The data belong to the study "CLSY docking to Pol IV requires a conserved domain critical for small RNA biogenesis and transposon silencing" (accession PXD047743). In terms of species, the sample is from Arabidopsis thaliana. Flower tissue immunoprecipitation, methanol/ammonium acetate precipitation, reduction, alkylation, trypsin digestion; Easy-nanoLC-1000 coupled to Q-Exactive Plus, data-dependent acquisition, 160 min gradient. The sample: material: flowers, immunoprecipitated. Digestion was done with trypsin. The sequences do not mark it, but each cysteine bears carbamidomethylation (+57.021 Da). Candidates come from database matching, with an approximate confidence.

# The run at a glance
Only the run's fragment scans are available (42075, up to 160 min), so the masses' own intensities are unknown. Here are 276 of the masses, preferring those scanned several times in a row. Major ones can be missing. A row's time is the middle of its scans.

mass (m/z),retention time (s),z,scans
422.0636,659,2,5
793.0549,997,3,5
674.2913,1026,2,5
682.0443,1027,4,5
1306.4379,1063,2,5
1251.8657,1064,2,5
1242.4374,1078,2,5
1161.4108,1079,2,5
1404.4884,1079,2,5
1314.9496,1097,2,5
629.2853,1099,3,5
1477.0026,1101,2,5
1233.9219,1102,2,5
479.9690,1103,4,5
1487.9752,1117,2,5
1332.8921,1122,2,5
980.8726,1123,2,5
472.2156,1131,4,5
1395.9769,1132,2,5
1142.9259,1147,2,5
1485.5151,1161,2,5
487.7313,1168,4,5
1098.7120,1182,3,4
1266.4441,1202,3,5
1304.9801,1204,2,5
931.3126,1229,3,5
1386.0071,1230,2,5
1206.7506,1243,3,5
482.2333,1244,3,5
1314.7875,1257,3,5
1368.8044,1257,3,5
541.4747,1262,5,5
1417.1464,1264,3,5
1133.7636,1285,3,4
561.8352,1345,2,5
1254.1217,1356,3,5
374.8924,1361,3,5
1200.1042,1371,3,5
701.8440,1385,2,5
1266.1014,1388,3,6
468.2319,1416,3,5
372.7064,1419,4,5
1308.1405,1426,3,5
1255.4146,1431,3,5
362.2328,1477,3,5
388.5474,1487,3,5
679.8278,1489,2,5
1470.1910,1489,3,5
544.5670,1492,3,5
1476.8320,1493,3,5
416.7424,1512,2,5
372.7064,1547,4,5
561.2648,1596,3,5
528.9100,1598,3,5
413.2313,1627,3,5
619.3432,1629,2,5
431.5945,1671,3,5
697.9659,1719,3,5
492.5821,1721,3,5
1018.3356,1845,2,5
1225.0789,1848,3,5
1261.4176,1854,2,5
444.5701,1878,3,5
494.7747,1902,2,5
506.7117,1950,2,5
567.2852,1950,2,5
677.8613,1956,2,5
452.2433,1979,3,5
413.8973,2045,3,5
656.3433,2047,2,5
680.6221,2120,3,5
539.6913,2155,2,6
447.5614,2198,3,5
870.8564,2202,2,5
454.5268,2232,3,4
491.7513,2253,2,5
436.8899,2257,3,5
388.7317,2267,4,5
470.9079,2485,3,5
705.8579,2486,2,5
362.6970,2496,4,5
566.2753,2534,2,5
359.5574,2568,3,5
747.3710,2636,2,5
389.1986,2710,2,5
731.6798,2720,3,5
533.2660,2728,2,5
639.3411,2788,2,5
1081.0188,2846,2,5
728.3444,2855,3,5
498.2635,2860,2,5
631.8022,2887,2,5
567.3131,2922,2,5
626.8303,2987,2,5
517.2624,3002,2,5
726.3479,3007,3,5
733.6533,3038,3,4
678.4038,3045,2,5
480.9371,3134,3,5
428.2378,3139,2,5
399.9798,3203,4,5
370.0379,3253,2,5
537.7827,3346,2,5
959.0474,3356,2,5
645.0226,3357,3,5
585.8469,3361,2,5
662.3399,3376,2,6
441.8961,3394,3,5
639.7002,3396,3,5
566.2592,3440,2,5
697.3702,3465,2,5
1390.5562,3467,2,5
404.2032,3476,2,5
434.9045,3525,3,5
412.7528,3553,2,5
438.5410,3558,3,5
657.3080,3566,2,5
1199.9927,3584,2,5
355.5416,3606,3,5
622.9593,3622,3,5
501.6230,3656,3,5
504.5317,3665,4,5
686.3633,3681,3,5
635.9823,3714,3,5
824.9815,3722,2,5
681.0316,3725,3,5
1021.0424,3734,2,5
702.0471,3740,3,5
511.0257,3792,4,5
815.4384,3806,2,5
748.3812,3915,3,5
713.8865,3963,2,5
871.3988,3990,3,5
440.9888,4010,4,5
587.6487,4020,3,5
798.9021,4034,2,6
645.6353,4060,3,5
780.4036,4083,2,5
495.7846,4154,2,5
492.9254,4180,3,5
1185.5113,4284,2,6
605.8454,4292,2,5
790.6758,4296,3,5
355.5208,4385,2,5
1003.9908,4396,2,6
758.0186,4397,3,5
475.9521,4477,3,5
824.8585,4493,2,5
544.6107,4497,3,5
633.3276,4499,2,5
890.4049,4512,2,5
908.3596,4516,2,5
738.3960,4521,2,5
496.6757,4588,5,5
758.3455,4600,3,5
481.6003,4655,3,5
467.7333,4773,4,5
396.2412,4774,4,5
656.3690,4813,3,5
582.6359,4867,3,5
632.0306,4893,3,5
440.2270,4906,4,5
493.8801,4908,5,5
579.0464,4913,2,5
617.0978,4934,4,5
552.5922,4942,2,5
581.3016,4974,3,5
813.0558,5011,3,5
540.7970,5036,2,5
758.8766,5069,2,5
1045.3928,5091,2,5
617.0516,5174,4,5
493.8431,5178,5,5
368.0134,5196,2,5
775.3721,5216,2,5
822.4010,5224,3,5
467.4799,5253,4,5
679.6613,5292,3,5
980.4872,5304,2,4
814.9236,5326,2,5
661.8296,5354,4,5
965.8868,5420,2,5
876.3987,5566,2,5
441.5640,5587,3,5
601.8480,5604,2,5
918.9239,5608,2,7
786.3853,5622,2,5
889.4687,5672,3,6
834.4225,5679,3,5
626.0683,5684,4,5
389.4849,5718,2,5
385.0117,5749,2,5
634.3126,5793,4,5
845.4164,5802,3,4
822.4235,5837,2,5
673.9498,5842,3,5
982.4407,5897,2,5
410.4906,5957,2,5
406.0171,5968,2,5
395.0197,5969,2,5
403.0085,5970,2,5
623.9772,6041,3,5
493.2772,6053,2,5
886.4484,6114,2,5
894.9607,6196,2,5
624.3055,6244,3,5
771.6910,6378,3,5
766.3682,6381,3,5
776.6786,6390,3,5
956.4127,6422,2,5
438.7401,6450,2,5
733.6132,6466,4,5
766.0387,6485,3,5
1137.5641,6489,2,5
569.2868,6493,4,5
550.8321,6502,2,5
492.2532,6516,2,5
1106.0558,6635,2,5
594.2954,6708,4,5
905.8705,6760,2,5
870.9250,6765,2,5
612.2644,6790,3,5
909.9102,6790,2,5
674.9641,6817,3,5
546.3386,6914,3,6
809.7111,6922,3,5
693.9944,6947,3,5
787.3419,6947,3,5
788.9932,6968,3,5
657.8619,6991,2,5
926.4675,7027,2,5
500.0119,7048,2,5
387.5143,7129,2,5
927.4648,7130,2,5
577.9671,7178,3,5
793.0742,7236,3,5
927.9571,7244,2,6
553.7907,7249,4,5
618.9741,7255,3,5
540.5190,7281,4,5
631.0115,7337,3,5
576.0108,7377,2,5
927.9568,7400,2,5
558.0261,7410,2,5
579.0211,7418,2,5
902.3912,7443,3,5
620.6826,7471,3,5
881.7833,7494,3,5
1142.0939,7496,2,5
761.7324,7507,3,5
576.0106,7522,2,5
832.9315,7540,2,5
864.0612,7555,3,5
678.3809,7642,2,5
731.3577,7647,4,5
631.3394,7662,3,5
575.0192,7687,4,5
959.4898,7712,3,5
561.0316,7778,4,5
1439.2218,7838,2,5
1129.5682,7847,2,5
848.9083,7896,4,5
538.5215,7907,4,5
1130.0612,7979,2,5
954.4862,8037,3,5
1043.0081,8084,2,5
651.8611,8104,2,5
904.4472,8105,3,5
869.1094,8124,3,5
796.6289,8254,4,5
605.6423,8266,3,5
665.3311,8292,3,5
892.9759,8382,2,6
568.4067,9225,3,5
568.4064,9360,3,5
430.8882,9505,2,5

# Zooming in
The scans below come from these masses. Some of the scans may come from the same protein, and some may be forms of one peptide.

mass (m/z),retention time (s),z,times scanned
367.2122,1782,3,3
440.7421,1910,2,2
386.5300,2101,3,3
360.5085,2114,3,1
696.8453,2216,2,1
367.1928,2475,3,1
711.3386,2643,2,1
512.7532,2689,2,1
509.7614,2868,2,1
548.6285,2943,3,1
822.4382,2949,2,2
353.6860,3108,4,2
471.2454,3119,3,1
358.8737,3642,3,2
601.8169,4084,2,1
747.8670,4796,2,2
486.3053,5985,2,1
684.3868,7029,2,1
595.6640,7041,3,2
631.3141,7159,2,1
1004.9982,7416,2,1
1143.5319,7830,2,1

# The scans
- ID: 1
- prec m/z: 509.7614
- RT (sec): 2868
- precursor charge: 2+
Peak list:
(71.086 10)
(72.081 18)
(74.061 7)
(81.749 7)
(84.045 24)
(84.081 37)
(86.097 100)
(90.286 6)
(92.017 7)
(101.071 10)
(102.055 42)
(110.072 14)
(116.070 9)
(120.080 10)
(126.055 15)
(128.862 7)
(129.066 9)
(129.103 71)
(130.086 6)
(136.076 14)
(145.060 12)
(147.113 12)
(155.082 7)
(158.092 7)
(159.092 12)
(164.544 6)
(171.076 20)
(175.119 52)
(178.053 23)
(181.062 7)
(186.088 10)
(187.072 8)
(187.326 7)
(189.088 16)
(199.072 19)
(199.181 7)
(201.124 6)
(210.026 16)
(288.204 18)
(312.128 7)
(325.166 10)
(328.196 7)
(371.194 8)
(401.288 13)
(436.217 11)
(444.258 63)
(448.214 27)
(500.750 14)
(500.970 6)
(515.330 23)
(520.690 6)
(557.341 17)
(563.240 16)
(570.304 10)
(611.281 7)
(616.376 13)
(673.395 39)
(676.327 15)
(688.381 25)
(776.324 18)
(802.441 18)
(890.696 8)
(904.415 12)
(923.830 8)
Sequences that fit: {"ESEGTNLIR": "confident"}
Source protein: Transmembrane protein (At5g65250, A0A654GEA5)
Marked peaks:
immonium T: 74.061
immonium E-H2O: 84.045
immonium L/I: 86.097
a1: 102.055
y1-NH3: 158.092
y1: 175.119
a2: 189.088
b2-H2O: 199.072
y2: 288.204
y6-H2O²⁺: 328.196
y3: 401.288
p-H2O²⁺: 500.750
y4: 515.330
y5: 616.376
y6: 673.395
y7: 802.441

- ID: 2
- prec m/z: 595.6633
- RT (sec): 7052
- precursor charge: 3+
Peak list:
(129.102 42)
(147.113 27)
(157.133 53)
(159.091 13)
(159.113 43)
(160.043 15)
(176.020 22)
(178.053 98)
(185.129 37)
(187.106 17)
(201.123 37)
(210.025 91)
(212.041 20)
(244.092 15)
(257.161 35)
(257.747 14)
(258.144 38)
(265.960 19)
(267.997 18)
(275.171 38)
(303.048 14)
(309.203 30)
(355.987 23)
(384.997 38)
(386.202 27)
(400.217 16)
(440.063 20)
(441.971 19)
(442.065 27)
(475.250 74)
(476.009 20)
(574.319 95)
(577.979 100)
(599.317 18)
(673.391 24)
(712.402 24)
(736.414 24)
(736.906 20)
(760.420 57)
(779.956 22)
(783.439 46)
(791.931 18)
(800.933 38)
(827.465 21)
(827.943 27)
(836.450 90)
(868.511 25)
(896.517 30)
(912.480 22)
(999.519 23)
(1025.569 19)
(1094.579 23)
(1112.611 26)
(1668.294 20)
Sequences that fit: {"IAELREALESVVAEQK": "confident"}
Source protein: Transmembrane emp24 domain-containing protein p24beta3 (At3g22845, Q9LIL4)
Marked peaks:
y1-H2O: 129.102
y1: 147.113
a2: 157.133
int(SV-CO): 159.113
b2: 185.129
int(SV): 187.106
y2-H2O: 257.161
y2-NH3: 258.144
y2: 275.171
y3-H2O: 386.202
y4: 475.250
y5: 574.319
y6: 673.391
b6: 712.402
y13²⁺: 736.414
y7: 760.420
b7: 783.439
y14-H2O²⁺: 791.931
y14²⁺: 800.933
y15-NH3²⁺: 827.943
y15²⁺: 836.450
b8: 896.517
b9: 1025.569
b10-H2O: 1094.579
b10: 1112.611

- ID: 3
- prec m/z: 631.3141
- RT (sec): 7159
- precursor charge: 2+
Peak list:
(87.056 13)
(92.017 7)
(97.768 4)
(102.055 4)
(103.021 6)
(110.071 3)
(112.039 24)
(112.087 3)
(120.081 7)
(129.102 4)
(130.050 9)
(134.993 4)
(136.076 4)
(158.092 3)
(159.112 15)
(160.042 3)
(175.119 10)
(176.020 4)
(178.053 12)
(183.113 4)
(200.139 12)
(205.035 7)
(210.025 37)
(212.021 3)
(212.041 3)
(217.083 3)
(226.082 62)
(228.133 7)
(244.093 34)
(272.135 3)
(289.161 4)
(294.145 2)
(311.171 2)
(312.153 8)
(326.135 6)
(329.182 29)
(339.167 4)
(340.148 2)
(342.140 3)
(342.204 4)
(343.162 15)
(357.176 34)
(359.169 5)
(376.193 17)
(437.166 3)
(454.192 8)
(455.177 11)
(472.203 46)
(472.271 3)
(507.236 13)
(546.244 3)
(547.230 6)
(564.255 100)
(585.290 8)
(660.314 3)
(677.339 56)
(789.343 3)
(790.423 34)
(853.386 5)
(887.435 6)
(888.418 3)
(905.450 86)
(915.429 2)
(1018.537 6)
Sequences that fit: {"[Acetyl]-SNIDLIGMSNR": "confident"}
Source protein: Vesicle-associated protein 1-1 (PVA11, Q8VZ95)
Marked peaks:
immonium N: 87.056
a1: 102.055
immonium R-NH3: 112.087
b1: 130.050
y1-NH3: 158.092
y1: 175.119
int(NI-CO): 200.139
b2-H2O: 226.082
int(NI): 228.133
b2: 244.093
y2-NH3: 272.135
y2: 289.161
a3: 329.182
b3-NH3: 340.148
int(IDL): 342.204
int(NID): 343.162
b3: 357.176
y3-NH3: 359.169
y3: 376.193
b4-H2O: 454.192
b4-NH3: 455.177
b4: 472.203
y4: 507.236
y5-H2O: 546.244
y5-NH3: 547.230
y5: 564.255
b5: 585.290
y6-NH3: 660.314
y6: 677.339
y7: 790.423
y8-H2O: 887.435
y8-NH3: 888.418
y8: 905.450
y9: 1018.537

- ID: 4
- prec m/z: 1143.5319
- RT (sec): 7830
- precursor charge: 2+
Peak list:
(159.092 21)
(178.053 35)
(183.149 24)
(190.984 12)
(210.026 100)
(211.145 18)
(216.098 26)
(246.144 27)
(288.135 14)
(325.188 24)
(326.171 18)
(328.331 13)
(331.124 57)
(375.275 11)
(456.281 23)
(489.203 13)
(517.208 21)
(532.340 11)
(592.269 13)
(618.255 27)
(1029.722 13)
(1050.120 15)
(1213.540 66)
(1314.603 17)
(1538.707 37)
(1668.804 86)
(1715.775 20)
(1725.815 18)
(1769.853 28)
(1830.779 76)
Sequences that fit: {"TNDWTPLEERNTEEDPLNI": "probable"}
Source protein: Molybdate-anion transporter (At4g27720.1, I1VCA8)
Marked peaks:
immonium W: 159.092
int(PL-CO): 183.149
int(PL): 211.145
b2: 216.098
y2: 246.144
int(WT): 288.135
int(PLN): 325.188
int(DPL): 326.171
b3: 331.124
y4: 456.281
b4: 517.208
b5: 618.255
y14: 1668.804
y15: 1769.853
b15: 1830.779

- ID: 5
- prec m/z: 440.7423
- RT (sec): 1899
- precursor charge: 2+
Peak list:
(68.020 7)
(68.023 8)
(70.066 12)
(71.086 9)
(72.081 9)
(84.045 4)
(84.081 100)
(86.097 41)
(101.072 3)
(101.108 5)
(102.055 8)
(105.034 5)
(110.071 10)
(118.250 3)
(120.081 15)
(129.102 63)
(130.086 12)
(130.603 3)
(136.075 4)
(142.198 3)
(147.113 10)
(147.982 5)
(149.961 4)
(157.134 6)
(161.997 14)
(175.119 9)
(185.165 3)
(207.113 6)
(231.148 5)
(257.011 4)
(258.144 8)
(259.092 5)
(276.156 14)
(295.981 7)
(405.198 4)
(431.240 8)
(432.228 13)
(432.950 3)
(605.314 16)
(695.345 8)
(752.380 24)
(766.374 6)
Sequences that fit: {"KFSIEEK": "probable"}
Source protein: DNA-directed RNA polymerases IV and V subunit 5B (NRPD5B, Q9ZVB9) (or a close relative)
Marked peaks:
immonium E-H2O: 84.045
immonium K-NH3: 84.081
immonium L/I: 86.097
a1: 101.108
immonium E: 102.055
immonium F: 120.081
y1-H2O: 129.102
y1-NH3: 130.086
y1: 147.113
y2-H2O: 258.144
y2: 276.156
y3: 405.198
p-NH3²⁺: 432.228
y5: 605.314
y6: 752.380

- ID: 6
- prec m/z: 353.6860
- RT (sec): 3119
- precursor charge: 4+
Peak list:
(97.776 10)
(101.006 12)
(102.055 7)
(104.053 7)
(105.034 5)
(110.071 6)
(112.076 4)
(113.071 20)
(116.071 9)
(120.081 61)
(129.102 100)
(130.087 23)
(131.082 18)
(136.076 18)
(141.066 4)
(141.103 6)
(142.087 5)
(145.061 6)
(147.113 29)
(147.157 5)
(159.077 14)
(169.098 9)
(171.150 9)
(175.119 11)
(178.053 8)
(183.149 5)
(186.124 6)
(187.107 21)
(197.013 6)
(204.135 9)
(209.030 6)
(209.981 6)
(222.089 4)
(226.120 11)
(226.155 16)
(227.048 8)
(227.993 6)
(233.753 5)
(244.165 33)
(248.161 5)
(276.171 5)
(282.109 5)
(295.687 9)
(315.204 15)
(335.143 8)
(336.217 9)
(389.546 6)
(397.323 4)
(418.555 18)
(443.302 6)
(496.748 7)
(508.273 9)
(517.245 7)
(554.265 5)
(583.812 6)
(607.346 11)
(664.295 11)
Sequences that fit: {"GTSGDKFEFKAPK": "confident"}
Source protein: Transmembrane emp24 domain-containing protein p24beta3 (At3g22845, Q9LIL4)
Marked peaks:
immonium E: 102.055
immonium F: 120.081
y1-H2O: 129.102
y1-NH3: 130.087
a2: 131.082
b2-H2O: 141.066
y1: 147.113
b2: 159.077
y2-H2O: 226.155
y2: 244.165
y5²⁺: 295.687
y3: 315.204
y10³⁺: 389.546
y11³⁺: 418.555
y4: 443.302
y10²⁺: 583.812

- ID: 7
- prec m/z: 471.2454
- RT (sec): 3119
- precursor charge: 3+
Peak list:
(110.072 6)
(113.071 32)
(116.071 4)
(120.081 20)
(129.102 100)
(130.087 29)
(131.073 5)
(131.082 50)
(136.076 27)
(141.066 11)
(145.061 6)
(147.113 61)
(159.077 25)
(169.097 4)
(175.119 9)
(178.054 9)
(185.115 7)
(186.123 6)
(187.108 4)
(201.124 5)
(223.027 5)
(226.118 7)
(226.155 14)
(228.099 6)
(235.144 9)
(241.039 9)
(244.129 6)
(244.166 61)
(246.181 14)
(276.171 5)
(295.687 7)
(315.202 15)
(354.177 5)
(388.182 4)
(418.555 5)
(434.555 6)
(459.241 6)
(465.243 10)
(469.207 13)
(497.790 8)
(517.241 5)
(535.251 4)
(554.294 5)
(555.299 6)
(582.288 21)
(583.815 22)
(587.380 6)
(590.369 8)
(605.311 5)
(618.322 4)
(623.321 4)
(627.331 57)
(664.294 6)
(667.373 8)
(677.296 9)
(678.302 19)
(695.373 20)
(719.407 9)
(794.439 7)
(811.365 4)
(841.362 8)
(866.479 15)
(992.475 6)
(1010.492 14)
Same neutral mass as scan 6, in a different charge state and at about the same time. Shared peaks include scan 6's b2, y1, y2, y3, y5²⁺, y10²⁺ and y11³⁺.
Sequences that fit: {"GTSGDKFEFKAPK": "confident"}
Source protein: Transmembrane emp24 domain-containing protein p24beta3 (At3g22845, Q9LIL4)
Marked peaks:
immonium F: 120.081
y1-H2O: 129.102
y1-NH3: 130.087
a2: 131.082
b2-H2O: 141.066
int(SG): 145.061
y1: 147.113
b2: 159.077
int(AP): 169.097
y2-H2O: 226.155
b3-H2O: 228.099
int(DK): 244.129
y2: 244.166
int(KF): 276.171
y5²⁺: 295.687
y3: 315.202
int(SGDK): 388.182
y11³⁺: 418.555
p-H2O³⁺: 465.243
y8²⁺: 497.790
y9²⁺: 555.299
y10²⁺: 583.815
y5: 590.369
y11-H2O²⁺: 618.322
y11²⁺: 627.331
y6: 719.407
y7: 866.479

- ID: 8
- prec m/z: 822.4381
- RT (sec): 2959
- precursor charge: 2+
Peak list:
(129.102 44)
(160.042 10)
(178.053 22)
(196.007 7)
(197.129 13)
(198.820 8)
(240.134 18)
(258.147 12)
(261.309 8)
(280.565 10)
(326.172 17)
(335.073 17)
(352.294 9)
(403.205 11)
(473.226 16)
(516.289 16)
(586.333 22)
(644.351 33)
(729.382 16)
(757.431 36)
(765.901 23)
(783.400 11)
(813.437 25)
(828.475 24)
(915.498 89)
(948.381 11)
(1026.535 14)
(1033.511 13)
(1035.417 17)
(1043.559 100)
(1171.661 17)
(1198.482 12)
Sequences that fit: {"LTEEKQSAIQLNNR": "confident"}
Source protein: Vesicle-associated protein 1-1 (PVA11, Q8VZ95)
Marked peaks:
b2-H2O: 197.129
int(EK-H2O): 240.134
int(EK): 258.147
b3-H2O: 326.172
y3: 403.205
b4: 473.226
y4: 516.289
y10²⁺: 586.333
y5: 644.351
b6: 729.382
y6: 757.431
y13²⁺: 765.901
p-H2O²⁺: 813.437
y7: 828.475
y8: 915.498
y9-NH3: 1026.535
y9: 1043.559
y10: 1171.661

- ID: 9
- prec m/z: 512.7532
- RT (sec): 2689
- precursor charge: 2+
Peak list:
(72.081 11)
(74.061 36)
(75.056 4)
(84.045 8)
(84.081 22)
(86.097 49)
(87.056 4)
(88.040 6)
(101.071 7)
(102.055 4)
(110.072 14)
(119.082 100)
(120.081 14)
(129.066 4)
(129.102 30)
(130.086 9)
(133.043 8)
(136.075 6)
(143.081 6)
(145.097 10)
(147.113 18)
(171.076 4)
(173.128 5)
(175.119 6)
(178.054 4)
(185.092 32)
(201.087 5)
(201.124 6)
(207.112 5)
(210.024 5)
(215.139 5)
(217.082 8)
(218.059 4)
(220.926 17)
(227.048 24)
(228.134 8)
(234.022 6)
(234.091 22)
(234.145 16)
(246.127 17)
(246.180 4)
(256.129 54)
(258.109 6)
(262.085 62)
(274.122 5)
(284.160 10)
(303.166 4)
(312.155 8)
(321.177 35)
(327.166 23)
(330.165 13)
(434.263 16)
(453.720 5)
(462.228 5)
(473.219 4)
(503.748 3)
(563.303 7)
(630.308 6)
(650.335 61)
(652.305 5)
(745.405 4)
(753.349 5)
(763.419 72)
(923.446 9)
Sequences that fit: {"TCISEISSK": "confident"}
Source protein: DNA-directed RNA polymerases II and IV subunit 5A (NRPB5A, O81098)
Marked peaks:
a1: 74.061
immonium E-H2O: 84.045
immonium K-NH3: 84.081
immonium L/I: 86.097
immonium E: 102.055
y1-H2O: 129.102
y1-NH3: 130.086
immonium C(cam): 133.043
y1: 147.113
int(IS-CO): 173.128
int(IS): 201.124
int(SE): 217.082
a2: 234.091
y2: 234.145
int(CI-CO): 246.127
b2: 262.085
int(CI): 274.122
y3-H2O: 303.166
int(ISE-H2O): 312.155
y3: 321.177
int(ISE): 330.165
y4: 434.263
y8-NH3²⁺: 453.720
y8²⁺: 462.228
p-H2O²⁺: 503.748
y5: 563.303
y6: 650.335
y7-H2O: 745.405
y7: 763.419
y8: 923.446

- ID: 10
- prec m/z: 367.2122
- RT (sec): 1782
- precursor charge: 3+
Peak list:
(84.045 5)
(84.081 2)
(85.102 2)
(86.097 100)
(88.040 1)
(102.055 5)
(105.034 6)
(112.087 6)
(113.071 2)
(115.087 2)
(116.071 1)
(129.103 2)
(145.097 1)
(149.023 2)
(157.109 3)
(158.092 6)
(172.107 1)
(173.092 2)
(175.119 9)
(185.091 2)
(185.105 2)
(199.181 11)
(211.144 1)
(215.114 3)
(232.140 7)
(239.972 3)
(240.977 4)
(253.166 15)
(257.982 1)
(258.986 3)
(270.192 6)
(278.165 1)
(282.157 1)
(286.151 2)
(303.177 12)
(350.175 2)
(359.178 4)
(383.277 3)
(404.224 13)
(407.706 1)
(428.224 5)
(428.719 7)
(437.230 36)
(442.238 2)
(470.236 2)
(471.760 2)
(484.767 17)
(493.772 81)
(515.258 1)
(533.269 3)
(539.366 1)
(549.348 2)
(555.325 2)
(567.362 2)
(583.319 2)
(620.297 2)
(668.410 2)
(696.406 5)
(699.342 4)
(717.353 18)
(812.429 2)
Sequences that fit: {"IIRPSETAGR": "confident"}
Source protein: DNA-directed RNA polymerases II and IV subunit 5A (NRPB5A, O81098)
Marked peaks:
immonium E-H2O: 84.045
immonium L/I: 86.097
immonium E: 102.055
immonium R-NH3: 112.087
int(TA-CO): 145.097
y1-H2O: 157.109
y1-NH3: 158.092
int(TA): 173.092
y1: 175.119
int(PS): 185.091
a2: 199.181
y2-NH3: 215.114
y2: 232.140
int(IR): 270.192
y3-NH3: 286.151
y3: 303.177
y7-H2O²⁺: 350.175
y7²⁺: 359.178
b3: 383.277
y4: 404.224
y8-H2O²⁺: 428.224
y8-NH3²⁺: 428.719
y8²⁺: 437.230
int(RPSE): 470.236
y9-H2O²⁺: 484.767
y9²⁺: 493.772
y5-H2O: 515.258
y5: 533.269
a5: 539.366
b5-H2O: 549.348
b5: 567.362
y6: 620.297
a6: 668.410
b6: 696.406
y7-H2O: 699.342
y7: 717.353

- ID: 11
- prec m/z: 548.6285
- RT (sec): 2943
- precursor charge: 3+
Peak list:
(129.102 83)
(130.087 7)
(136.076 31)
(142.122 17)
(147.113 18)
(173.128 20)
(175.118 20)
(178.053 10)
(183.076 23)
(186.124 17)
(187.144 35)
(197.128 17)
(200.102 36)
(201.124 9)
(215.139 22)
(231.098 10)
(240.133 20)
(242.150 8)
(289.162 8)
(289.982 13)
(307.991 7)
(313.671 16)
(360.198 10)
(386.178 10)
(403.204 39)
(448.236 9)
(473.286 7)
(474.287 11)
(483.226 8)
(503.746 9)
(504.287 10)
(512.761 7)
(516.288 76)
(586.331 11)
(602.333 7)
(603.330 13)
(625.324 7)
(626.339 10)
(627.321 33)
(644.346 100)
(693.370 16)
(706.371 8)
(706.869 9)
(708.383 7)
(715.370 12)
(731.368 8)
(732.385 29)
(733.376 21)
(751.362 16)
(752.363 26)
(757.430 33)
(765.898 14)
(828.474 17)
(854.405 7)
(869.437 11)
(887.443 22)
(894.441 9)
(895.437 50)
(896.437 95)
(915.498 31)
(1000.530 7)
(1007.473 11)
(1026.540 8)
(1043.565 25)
Same neutral mass as scan 8, in a different charge state and at about the same time. Shared peaks include that scan's y4, y5, y6, y7, y8, y9, y10²⁺ and y13²⁺.
Sequences that fit: {"LTEEKQSAIQLNNR": "confident"}
Source protein: Vesicle-associated protein 1-1 (PVA11, Q8VZ95)
Marked peaks:
y1: 175.118
a2: 187.144
b2-H2O: 197.128
b2: 215.139
int(TE): 231.098
int(IQ): 242.150
y2: 289.162
y3-NH3: 386.178
y3: 403.204
y4: 516.288
y10²⁺: 586.331
y5-NH3: 627.321
y5: 644.346
y12-H2O²⁺: 706.371
y12-H2O²⁺ 13C: 706.869
y12²⁺: 715.370
y6: 757.430
y13²⁺: 765.898
y7: 828.474
b8-H2O: 869.437
b8: 887.443
y8: 915.498
b9: 1000.530
y9-NH3: 1026.540
y9: 1043.565

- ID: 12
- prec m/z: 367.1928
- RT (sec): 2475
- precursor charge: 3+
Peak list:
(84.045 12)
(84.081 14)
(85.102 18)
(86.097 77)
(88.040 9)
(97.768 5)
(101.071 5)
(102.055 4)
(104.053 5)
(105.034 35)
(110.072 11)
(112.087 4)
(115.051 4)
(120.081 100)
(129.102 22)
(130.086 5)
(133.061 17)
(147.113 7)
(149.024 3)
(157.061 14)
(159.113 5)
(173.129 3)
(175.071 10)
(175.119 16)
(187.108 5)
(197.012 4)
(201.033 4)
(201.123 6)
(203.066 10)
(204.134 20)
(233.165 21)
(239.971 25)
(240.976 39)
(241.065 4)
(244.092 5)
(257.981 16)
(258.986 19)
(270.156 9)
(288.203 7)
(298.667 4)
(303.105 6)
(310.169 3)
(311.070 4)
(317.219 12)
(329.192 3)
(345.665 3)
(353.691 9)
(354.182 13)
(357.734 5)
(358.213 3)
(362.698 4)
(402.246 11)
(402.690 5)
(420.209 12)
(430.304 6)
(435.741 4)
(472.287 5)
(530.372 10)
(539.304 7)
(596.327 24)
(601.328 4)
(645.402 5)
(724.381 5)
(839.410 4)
Sequences that fit: {"FIDQGHNLR": "confident"}
Source protein: Signal peptidase complex subunit 3B (At5g27430, Q53YF3)
Marked peaks:
immonium Q-NH3: 84.045
immonium L/I: 86.097
immonium D: 88.040
immonium Q: 101.071
immonium H: 110.072
immonium R-NH3: 112.087
immonium F: 120.081
y1: 175.119
a2: 233.165
int(DQ): 244.092
y4²⁺: 270.156
y2: 288.203
y5²⁺: 298.667
y6-NH3²⁺: 354.182
y6²⁺: 362.698
y3: 402.246
y7²⁺: 420.209
y4: 539.304
y5: 596.327
y6: 724.381
y7: 839.410

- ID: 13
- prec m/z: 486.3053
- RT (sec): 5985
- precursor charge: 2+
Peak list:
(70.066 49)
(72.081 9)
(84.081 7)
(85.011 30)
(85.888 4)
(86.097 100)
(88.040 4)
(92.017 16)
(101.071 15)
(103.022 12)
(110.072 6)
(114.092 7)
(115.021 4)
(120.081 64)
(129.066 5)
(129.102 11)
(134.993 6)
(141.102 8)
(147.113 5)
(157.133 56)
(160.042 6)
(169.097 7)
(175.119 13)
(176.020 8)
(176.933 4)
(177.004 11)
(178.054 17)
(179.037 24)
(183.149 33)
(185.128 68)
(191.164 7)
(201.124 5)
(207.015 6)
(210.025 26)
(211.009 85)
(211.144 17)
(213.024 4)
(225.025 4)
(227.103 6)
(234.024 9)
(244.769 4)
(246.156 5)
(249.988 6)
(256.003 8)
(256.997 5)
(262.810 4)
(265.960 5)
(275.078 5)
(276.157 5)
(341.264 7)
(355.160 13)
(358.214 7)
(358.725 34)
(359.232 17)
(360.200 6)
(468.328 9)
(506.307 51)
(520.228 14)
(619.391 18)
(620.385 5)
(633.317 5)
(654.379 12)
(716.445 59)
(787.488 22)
Sequences that fit: {"ALAPIFIAR": "confident"}
Source protein: O-fucosyltransferase 1 (OFUT1, Q8W486)
Marked peaks:
immonium P: 70.066
immonium L/I: 86.097
immonium F: 120.081
int(AP-CO): 141.102
a2: 157.133
int(AP): 169.097
y1: 175.119
int(PI-CO): 183.149
b2: 185.128
int(PI): 211.144
y2: 246.156
int(PIF): 358.214
y6²⁺: 358.725
y4: 506.307
y5: 619.391
y6: 716.445
y7: 787.488

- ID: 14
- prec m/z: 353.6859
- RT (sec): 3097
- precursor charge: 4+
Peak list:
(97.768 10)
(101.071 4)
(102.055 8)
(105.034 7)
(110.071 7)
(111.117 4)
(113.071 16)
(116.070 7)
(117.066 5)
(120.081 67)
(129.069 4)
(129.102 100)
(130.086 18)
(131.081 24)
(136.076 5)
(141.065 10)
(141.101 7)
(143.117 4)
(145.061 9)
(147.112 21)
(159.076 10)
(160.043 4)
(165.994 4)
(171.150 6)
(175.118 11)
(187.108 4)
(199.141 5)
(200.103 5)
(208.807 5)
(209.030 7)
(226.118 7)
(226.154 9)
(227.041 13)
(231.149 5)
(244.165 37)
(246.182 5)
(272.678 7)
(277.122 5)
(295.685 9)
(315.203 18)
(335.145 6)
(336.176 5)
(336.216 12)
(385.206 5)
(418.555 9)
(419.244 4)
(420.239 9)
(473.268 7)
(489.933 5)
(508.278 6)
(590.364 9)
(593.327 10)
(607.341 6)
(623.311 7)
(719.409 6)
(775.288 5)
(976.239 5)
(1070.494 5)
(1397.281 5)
The same neutral mass as scan 7, in a different charge state and at about the same time. The peaks in common include that scan's b2, y1, y2, y3, y5, y5²⁺, y6 and y11³⁺.
Sequences that fit: {"GTSGDKFEFKAPK": "confident"}
Source protein: Transmembrane emp24 domain-containing protein p24beta3 (At3g22845, Q9LIL4)
Marked peaks:
immonium E: 102.055
immonium F: 120.081
y1-H2O: 129.102
y1-NH3: 130.086
a2: 131.081
b2-H2O: 141.065
y1: 147.112
b2: 159.076
y2-H2O: 226.154
y2: 244.165
y5²⁺: 295.685
y3: 315.203
y11³⁺: 418.555
y5: 590.364
y6: 719.409

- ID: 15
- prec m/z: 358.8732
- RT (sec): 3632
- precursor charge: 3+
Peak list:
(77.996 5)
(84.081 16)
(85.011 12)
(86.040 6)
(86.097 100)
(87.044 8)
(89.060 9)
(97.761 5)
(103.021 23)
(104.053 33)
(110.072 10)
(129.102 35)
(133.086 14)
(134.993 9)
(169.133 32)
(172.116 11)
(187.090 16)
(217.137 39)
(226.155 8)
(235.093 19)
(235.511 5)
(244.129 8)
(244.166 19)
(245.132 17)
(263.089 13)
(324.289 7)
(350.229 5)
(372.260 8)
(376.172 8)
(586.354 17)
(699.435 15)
Sequences that fit: {"LMMIVDKPK": "confident"}
Source protein: Molybdate-anion transporter (At4g27720.1, I1VCA8)
Marked peaks:
immonium K-NH3: 84.081
immonium L/I: 86.097
immonium M: 104.053
y1-H2O: 129.102
a2: 217.137
y2-H2O: 226.155
int(MM-CO): 235.093
int(DK): 244.129
y2: 244.166
b2: 245.132
int(MM): 263.089
y3: 372.260
b3: 376.172
y5: 586.354
y6: 699.435

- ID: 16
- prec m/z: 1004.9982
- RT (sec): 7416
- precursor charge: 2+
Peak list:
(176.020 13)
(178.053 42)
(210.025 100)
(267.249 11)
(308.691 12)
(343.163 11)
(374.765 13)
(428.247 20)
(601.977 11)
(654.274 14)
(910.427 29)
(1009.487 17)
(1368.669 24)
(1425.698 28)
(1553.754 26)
Sequences that fit: {"GLDGIQGPVYVGTGCVFNR": "probable"}
Source protein: Cellulose synthase A catalytic subunit 3 [UDP-forming] (CESA3, Q941L0) (or a close relative)
Marked peaks:
b4: 343.163
y8: 910.427
y9: 1009.487
y12: 1368.669
y13: 1425.698
y14: 1553.754

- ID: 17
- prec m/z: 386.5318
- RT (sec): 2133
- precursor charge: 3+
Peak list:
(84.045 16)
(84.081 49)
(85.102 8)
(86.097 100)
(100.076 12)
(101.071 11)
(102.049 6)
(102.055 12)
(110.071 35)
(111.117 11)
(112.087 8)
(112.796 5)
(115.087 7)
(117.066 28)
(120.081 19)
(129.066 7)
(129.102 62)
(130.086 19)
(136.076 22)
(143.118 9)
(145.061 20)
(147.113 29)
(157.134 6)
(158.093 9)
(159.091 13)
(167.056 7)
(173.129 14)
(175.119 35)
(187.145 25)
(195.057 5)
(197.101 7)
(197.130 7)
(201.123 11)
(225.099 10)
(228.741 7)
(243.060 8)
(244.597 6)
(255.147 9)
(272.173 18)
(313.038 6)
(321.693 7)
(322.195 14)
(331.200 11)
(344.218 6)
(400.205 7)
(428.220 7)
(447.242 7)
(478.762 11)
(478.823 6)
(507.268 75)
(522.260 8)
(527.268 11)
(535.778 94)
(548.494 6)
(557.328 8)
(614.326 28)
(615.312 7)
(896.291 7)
Sequences that fit: {"SGGWRPSSAPR": "confident"}
Source protein: O-fucosyltransferase 1 (OFUT1, Q8W486)
Marked peaks:
immonium R-NH3: 112.087
a2: 117.066
b2: 145.061
y1-NH3: 158.093
immonium W: 159.091
y1: 175.119
y2-NH3: 255.147
y2: 272.173
y8²⁺: 478.762
y9²⁺: 507.268
y10-NH3²⁺: 527.268
y10²⁺: 535.778
y6: 614.326

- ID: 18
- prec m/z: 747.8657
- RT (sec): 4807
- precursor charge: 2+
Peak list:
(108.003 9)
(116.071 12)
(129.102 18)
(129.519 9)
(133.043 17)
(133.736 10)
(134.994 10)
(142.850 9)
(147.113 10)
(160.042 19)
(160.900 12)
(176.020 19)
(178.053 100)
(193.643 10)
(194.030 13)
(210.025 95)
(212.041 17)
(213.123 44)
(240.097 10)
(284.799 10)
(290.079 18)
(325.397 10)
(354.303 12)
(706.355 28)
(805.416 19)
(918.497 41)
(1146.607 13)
Sequences that fit: {"STCEVLVTMQAQK": "probable"}
Source protein: Vesicle-associated protein 1-1 (PVA11, Q8VZ95)
Marked peaks:
y1-H2O: 129.102
immonium C(cam): 133.043
y1: 147.113
y6: 706.355
y7: 805.416
y8: 918.497
y10: 1146.607

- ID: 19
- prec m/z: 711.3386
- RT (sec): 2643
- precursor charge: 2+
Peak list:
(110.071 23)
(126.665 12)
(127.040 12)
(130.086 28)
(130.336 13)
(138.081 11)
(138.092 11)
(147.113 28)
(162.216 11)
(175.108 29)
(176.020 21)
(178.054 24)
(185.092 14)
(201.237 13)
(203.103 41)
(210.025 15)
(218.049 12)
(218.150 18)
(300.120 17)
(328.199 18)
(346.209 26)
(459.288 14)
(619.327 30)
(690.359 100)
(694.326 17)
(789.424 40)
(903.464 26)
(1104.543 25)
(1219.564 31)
Sequences that fit: {"TTDSNNVACIQAK": "confident"}
Source protein: Nuclear pore complex protein GP210 (GB210, F4KHD8)
Marked peaks:
y1-NH3: 130.086
y1: 147.113
a2: 175.108
b2-H2O: 185.092
b2: 203.103
y2: 218.150
b3-H2O: 300.120
y3-H2O: 328.199
y3: 346.209
y4: 459.288
y5: 619.327
y6: 690.359
y7: 789.424
y8: 903.464
y10: 1104.543
y11: 1219.564

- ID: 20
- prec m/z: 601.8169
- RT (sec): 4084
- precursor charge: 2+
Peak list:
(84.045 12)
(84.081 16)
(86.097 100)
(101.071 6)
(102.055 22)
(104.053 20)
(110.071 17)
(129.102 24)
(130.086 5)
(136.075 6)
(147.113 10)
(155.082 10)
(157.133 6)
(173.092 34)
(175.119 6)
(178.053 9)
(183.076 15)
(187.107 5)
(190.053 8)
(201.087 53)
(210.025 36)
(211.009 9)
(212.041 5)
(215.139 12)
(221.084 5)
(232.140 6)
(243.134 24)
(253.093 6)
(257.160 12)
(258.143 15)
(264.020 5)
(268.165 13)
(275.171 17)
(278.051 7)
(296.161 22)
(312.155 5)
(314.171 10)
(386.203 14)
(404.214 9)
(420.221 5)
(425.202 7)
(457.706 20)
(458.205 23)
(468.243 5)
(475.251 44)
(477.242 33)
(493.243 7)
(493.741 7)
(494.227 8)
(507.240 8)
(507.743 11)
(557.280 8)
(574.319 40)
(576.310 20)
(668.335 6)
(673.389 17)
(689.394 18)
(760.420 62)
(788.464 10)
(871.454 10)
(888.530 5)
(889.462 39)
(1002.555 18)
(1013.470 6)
Relative to scan 2, this peptide measures about 582.35 Da lighter. The peaks in common include that scan's y1, y2, y4, y5, y6 and y7. Moved by the same mass: scan 2's b7 to 201.087 (b2 here), b8 to 314.171 (b3 here).
Sequences that fit: {"EALESVVAEQK": "confident"}
Source protein: Transmembrane emp24 domain-containing protein p24beta3 (At3g22845, Q9LIL4)
Marked peaks:
immonium E-H2O: 84.045
immonium K-NH3: 84.081
immonium L/I: 86.097
immonium Q: 101.071
a1: 102.055
y1-H2O: 129.102
y1-NH3: 130.086
y1: 147.113
a2: 173.092
b2-H2O: 183.076
int(SV): 187.107
b2: 201.087
int(LE-CO): 215.139
int(LE): 243.134
y2-H2O: 257.160
y2-NH3: 258.143
y2: 275.171
b3-H2O: 296.161
b3: 314.171
y3-H2O: 386.203
y3: 404.214
b4-H2O: 425.202
y4: 475.251
y5: 574.319
y6: 673.389
y7: 760.420
y8-H2O: 871.454
y8: 889.462
y9: 1002.555
Likely also present: MDKSTVHDVVLVGGSTR/3 at m/z 600.98, with y1 175.119, y4 420.221, y5 477.242, y6 576.310, y7 689.394, y8 788.464, b9 1013.470

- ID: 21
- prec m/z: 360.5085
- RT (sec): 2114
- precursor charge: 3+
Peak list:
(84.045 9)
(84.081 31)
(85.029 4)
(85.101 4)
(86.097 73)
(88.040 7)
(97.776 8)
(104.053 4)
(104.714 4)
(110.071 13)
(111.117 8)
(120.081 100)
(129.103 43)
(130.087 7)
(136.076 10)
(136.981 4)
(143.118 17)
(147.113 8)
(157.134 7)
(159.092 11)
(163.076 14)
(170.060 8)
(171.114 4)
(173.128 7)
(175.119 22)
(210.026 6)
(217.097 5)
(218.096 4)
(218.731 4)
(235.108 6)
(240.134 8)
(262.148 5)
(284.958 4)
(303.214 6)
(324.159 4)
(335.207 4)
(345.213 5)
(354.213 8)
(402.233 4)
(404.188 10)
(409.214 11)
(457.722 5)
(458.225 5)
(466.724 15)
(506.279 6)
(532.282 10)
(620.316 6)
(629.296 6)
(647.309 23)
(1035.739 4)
Sequences that fit: {"FDGIDKNDR": "confident"}
Source protein: Cellulose synthase A catalytic subunit 3 [UDP-forming] (CESA3, Q941L0)
Marked peaks:
immonium K-NH3: 84.081
immonium L/I: 86.097
immonium D: 88.040
immonium F: 120.081
int(GI-CO): 143.118
int(GI): 171.114
y1: 175.119
a2: 235.108
y5²⁺: 324.159
y3: 404.188
y7²⁺: 409.214
y8-H2O²⁺: 457.722
y8-H2O²⁺ 13C: 458.225
y8²⁺: 466.724
y4: 532.282
y5-H2O: 629.296
y5: 647.309

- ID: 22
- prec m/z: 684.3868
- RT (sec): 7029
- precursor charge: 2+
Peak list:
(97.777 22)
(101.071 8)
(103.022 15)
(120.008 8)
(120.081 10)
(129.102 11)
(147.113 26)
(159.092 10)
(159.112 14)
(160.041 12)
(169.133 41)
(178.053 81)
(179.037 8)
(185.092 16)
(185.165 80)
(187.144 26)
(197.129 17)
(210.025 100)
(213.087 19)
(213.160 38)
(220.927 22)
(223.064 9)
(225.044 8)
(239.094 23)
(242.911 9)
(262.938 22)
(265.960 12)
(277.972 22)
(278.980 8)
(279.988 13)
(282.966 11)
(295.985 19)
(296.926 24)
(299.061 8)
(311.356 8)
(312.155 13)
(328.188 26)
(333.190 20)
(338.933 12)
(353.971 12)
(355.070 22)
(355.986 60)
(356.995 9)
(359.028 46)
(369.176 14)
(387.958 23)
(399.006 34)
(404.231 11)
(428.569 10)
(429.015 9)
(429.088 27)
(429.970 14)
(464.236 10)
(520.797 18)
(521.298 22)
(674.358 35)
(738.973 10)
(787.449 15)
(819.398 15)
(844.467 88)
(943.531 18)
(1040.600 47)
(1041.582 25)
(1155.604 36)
Sequences that fit: {"IVDPVGLGNVAWK": "confident"}
Source protein: Cellulose synthase A catalytic subunit 3 [UDP-forming] (CESA3, Q941L0)
Marked peaks:
y1-H2O: 129.102
y1: 147.113
immonium W: 159.092
a2: 185.165
b2: 213.160
int(VDP): 312.155
b3: 328.188
y2: 333.190
int(DPVG): 369.176
y3: 404.231
y10²⁺: 520.797
y10²⁺ 13C: 521.298
y6: 674.358
y7: 787.449
y8: 844.467
y9: 943.531
y10: 1040.600
y11: 1155.604

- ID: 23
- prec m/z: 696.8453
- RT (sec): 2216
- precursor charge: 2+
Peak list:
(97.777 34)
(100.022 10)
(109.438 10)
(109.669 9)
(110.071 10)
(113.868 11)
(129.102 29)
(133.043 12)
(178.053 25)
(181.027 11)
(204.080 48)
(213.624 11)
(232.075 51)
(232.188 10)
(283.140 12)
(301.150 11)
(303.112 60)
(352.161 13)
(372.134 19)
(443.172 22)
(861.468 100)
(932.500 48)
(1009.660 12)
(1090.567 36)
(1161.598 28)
Sequences that fit: {"CAASAAPTTSVTQK": "probable"}
Source protein: Golgi SNAP receptor complex member 1-2 (GOS12, O22151)
Marked peaks:
y1-H2O: 129.102
a1: 133.043
a2: 204.080
b2: 232.075
int(AASA): 301.150
b3: 303.112
b4-H2O: 372.134
b5-H2O: 443.172
y8: 861.468
y9: 932.500
y11: 1090.567
y12: 1161.598

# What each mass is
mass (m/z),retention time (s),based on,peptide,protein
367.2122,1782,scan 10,IIRPSETAGR,NRPB5A
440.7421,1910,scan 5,KFSIEEK,NRPD5B (or a close relative)
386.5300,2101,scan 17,SGGWRPSSAPR,OFUT1
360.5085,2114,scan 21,FDGIDKNDR,CESA3
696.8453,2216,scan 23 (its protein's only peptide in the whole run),CAASAAPTTSVTQK,GOS12 (rests on one peptide)
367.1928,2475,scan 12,FIDQGHNLR,At5g27430
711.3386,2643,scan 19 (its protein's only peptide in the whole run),TTDSNNVACIQAK,GB210 (rests on one peptide)
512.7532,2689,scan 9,TCISEISSK,NRPB5A
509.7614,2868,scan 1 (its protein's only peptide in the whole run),ESEGTNLIR,Transmembrane protein (A0A654GEA5) (rests on one peptide)
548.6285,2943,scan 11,LTEEKQSAIQLNNR,PVA11
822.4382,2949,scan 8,LTEEKQSAIQLNNR,PVA11
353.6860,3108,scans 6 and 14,GTSGDKFEFKAPK,At3g22845
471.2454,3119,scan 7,GTSGDKFEFKAPK,At3g22845
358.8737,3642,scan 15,LMMIVDKPK,Molybdate-anion transporter (I1VCA8)
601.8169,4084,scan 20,EALESVVAEQK,At3g22845
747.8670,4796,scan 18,STCEVLVTMQAQK,PVA11
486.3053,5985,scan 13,ALAPIFIAR,OFUT1
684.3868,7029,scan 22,IVDPVGLGNVAWK,CESA3
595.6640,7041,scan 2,IAELREALESVVAEQK,At3g22845
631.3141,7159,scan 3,[Acetyl]-SNIDLIGMSNR,PVA11
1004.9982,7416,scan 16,GLDGIQGPVYVGTGCVFNR,CESA3 (or a close relative)
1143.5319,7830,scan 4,TNDWTPLEERNTEEDPLNI,Molybdate-anion transporter (I1VCA8)

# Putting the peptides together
- Scans 2, 6, 7, 14 and 20: 3 peptides of Transmembrane emp24 domain-containing protein p24beta3 (At3g22845, Q9LIL4). These scans cover residues 86-98 and 144-159 of its 214 residues.
- Scans 3, 8, 11 and 18: 3 peptides of Vesicle-associated protein 1-1 (PVA11, Q8VZ95). These scans cover residues 2-12, 79-91 and 201-214 of its 256 residues.
- Scans 4 and 15: 2 peptides of Molybdate-anion transporter (At4g27720.1, I1VCA8). These scans cover residues 433-460 of its 460 residues.
- Scans 9 and 10: 2 peptides of DNA-directed RNA polymerases II and IV subunit 5A (NRPB5A, O81098). These scans cover residues 111-119 and 188-197 of its 205 residues.
- Scans 13 and 17: 2 peptides of O-fucosyltransferase 1 (OFUT1, Q8W486). These scans cover residues 68-78 and 423-431 of its 519 residues.
- Scans 16, 21 and 22: 3 peptides of Cellulose synthase A catalytic subunit 3 [UDP-forming] (CESA3, Q941L0). These scans cover residues 181-193, 581-589 and 604-622 of its 1065 residues. 1 of the peptides could also come from a close relative.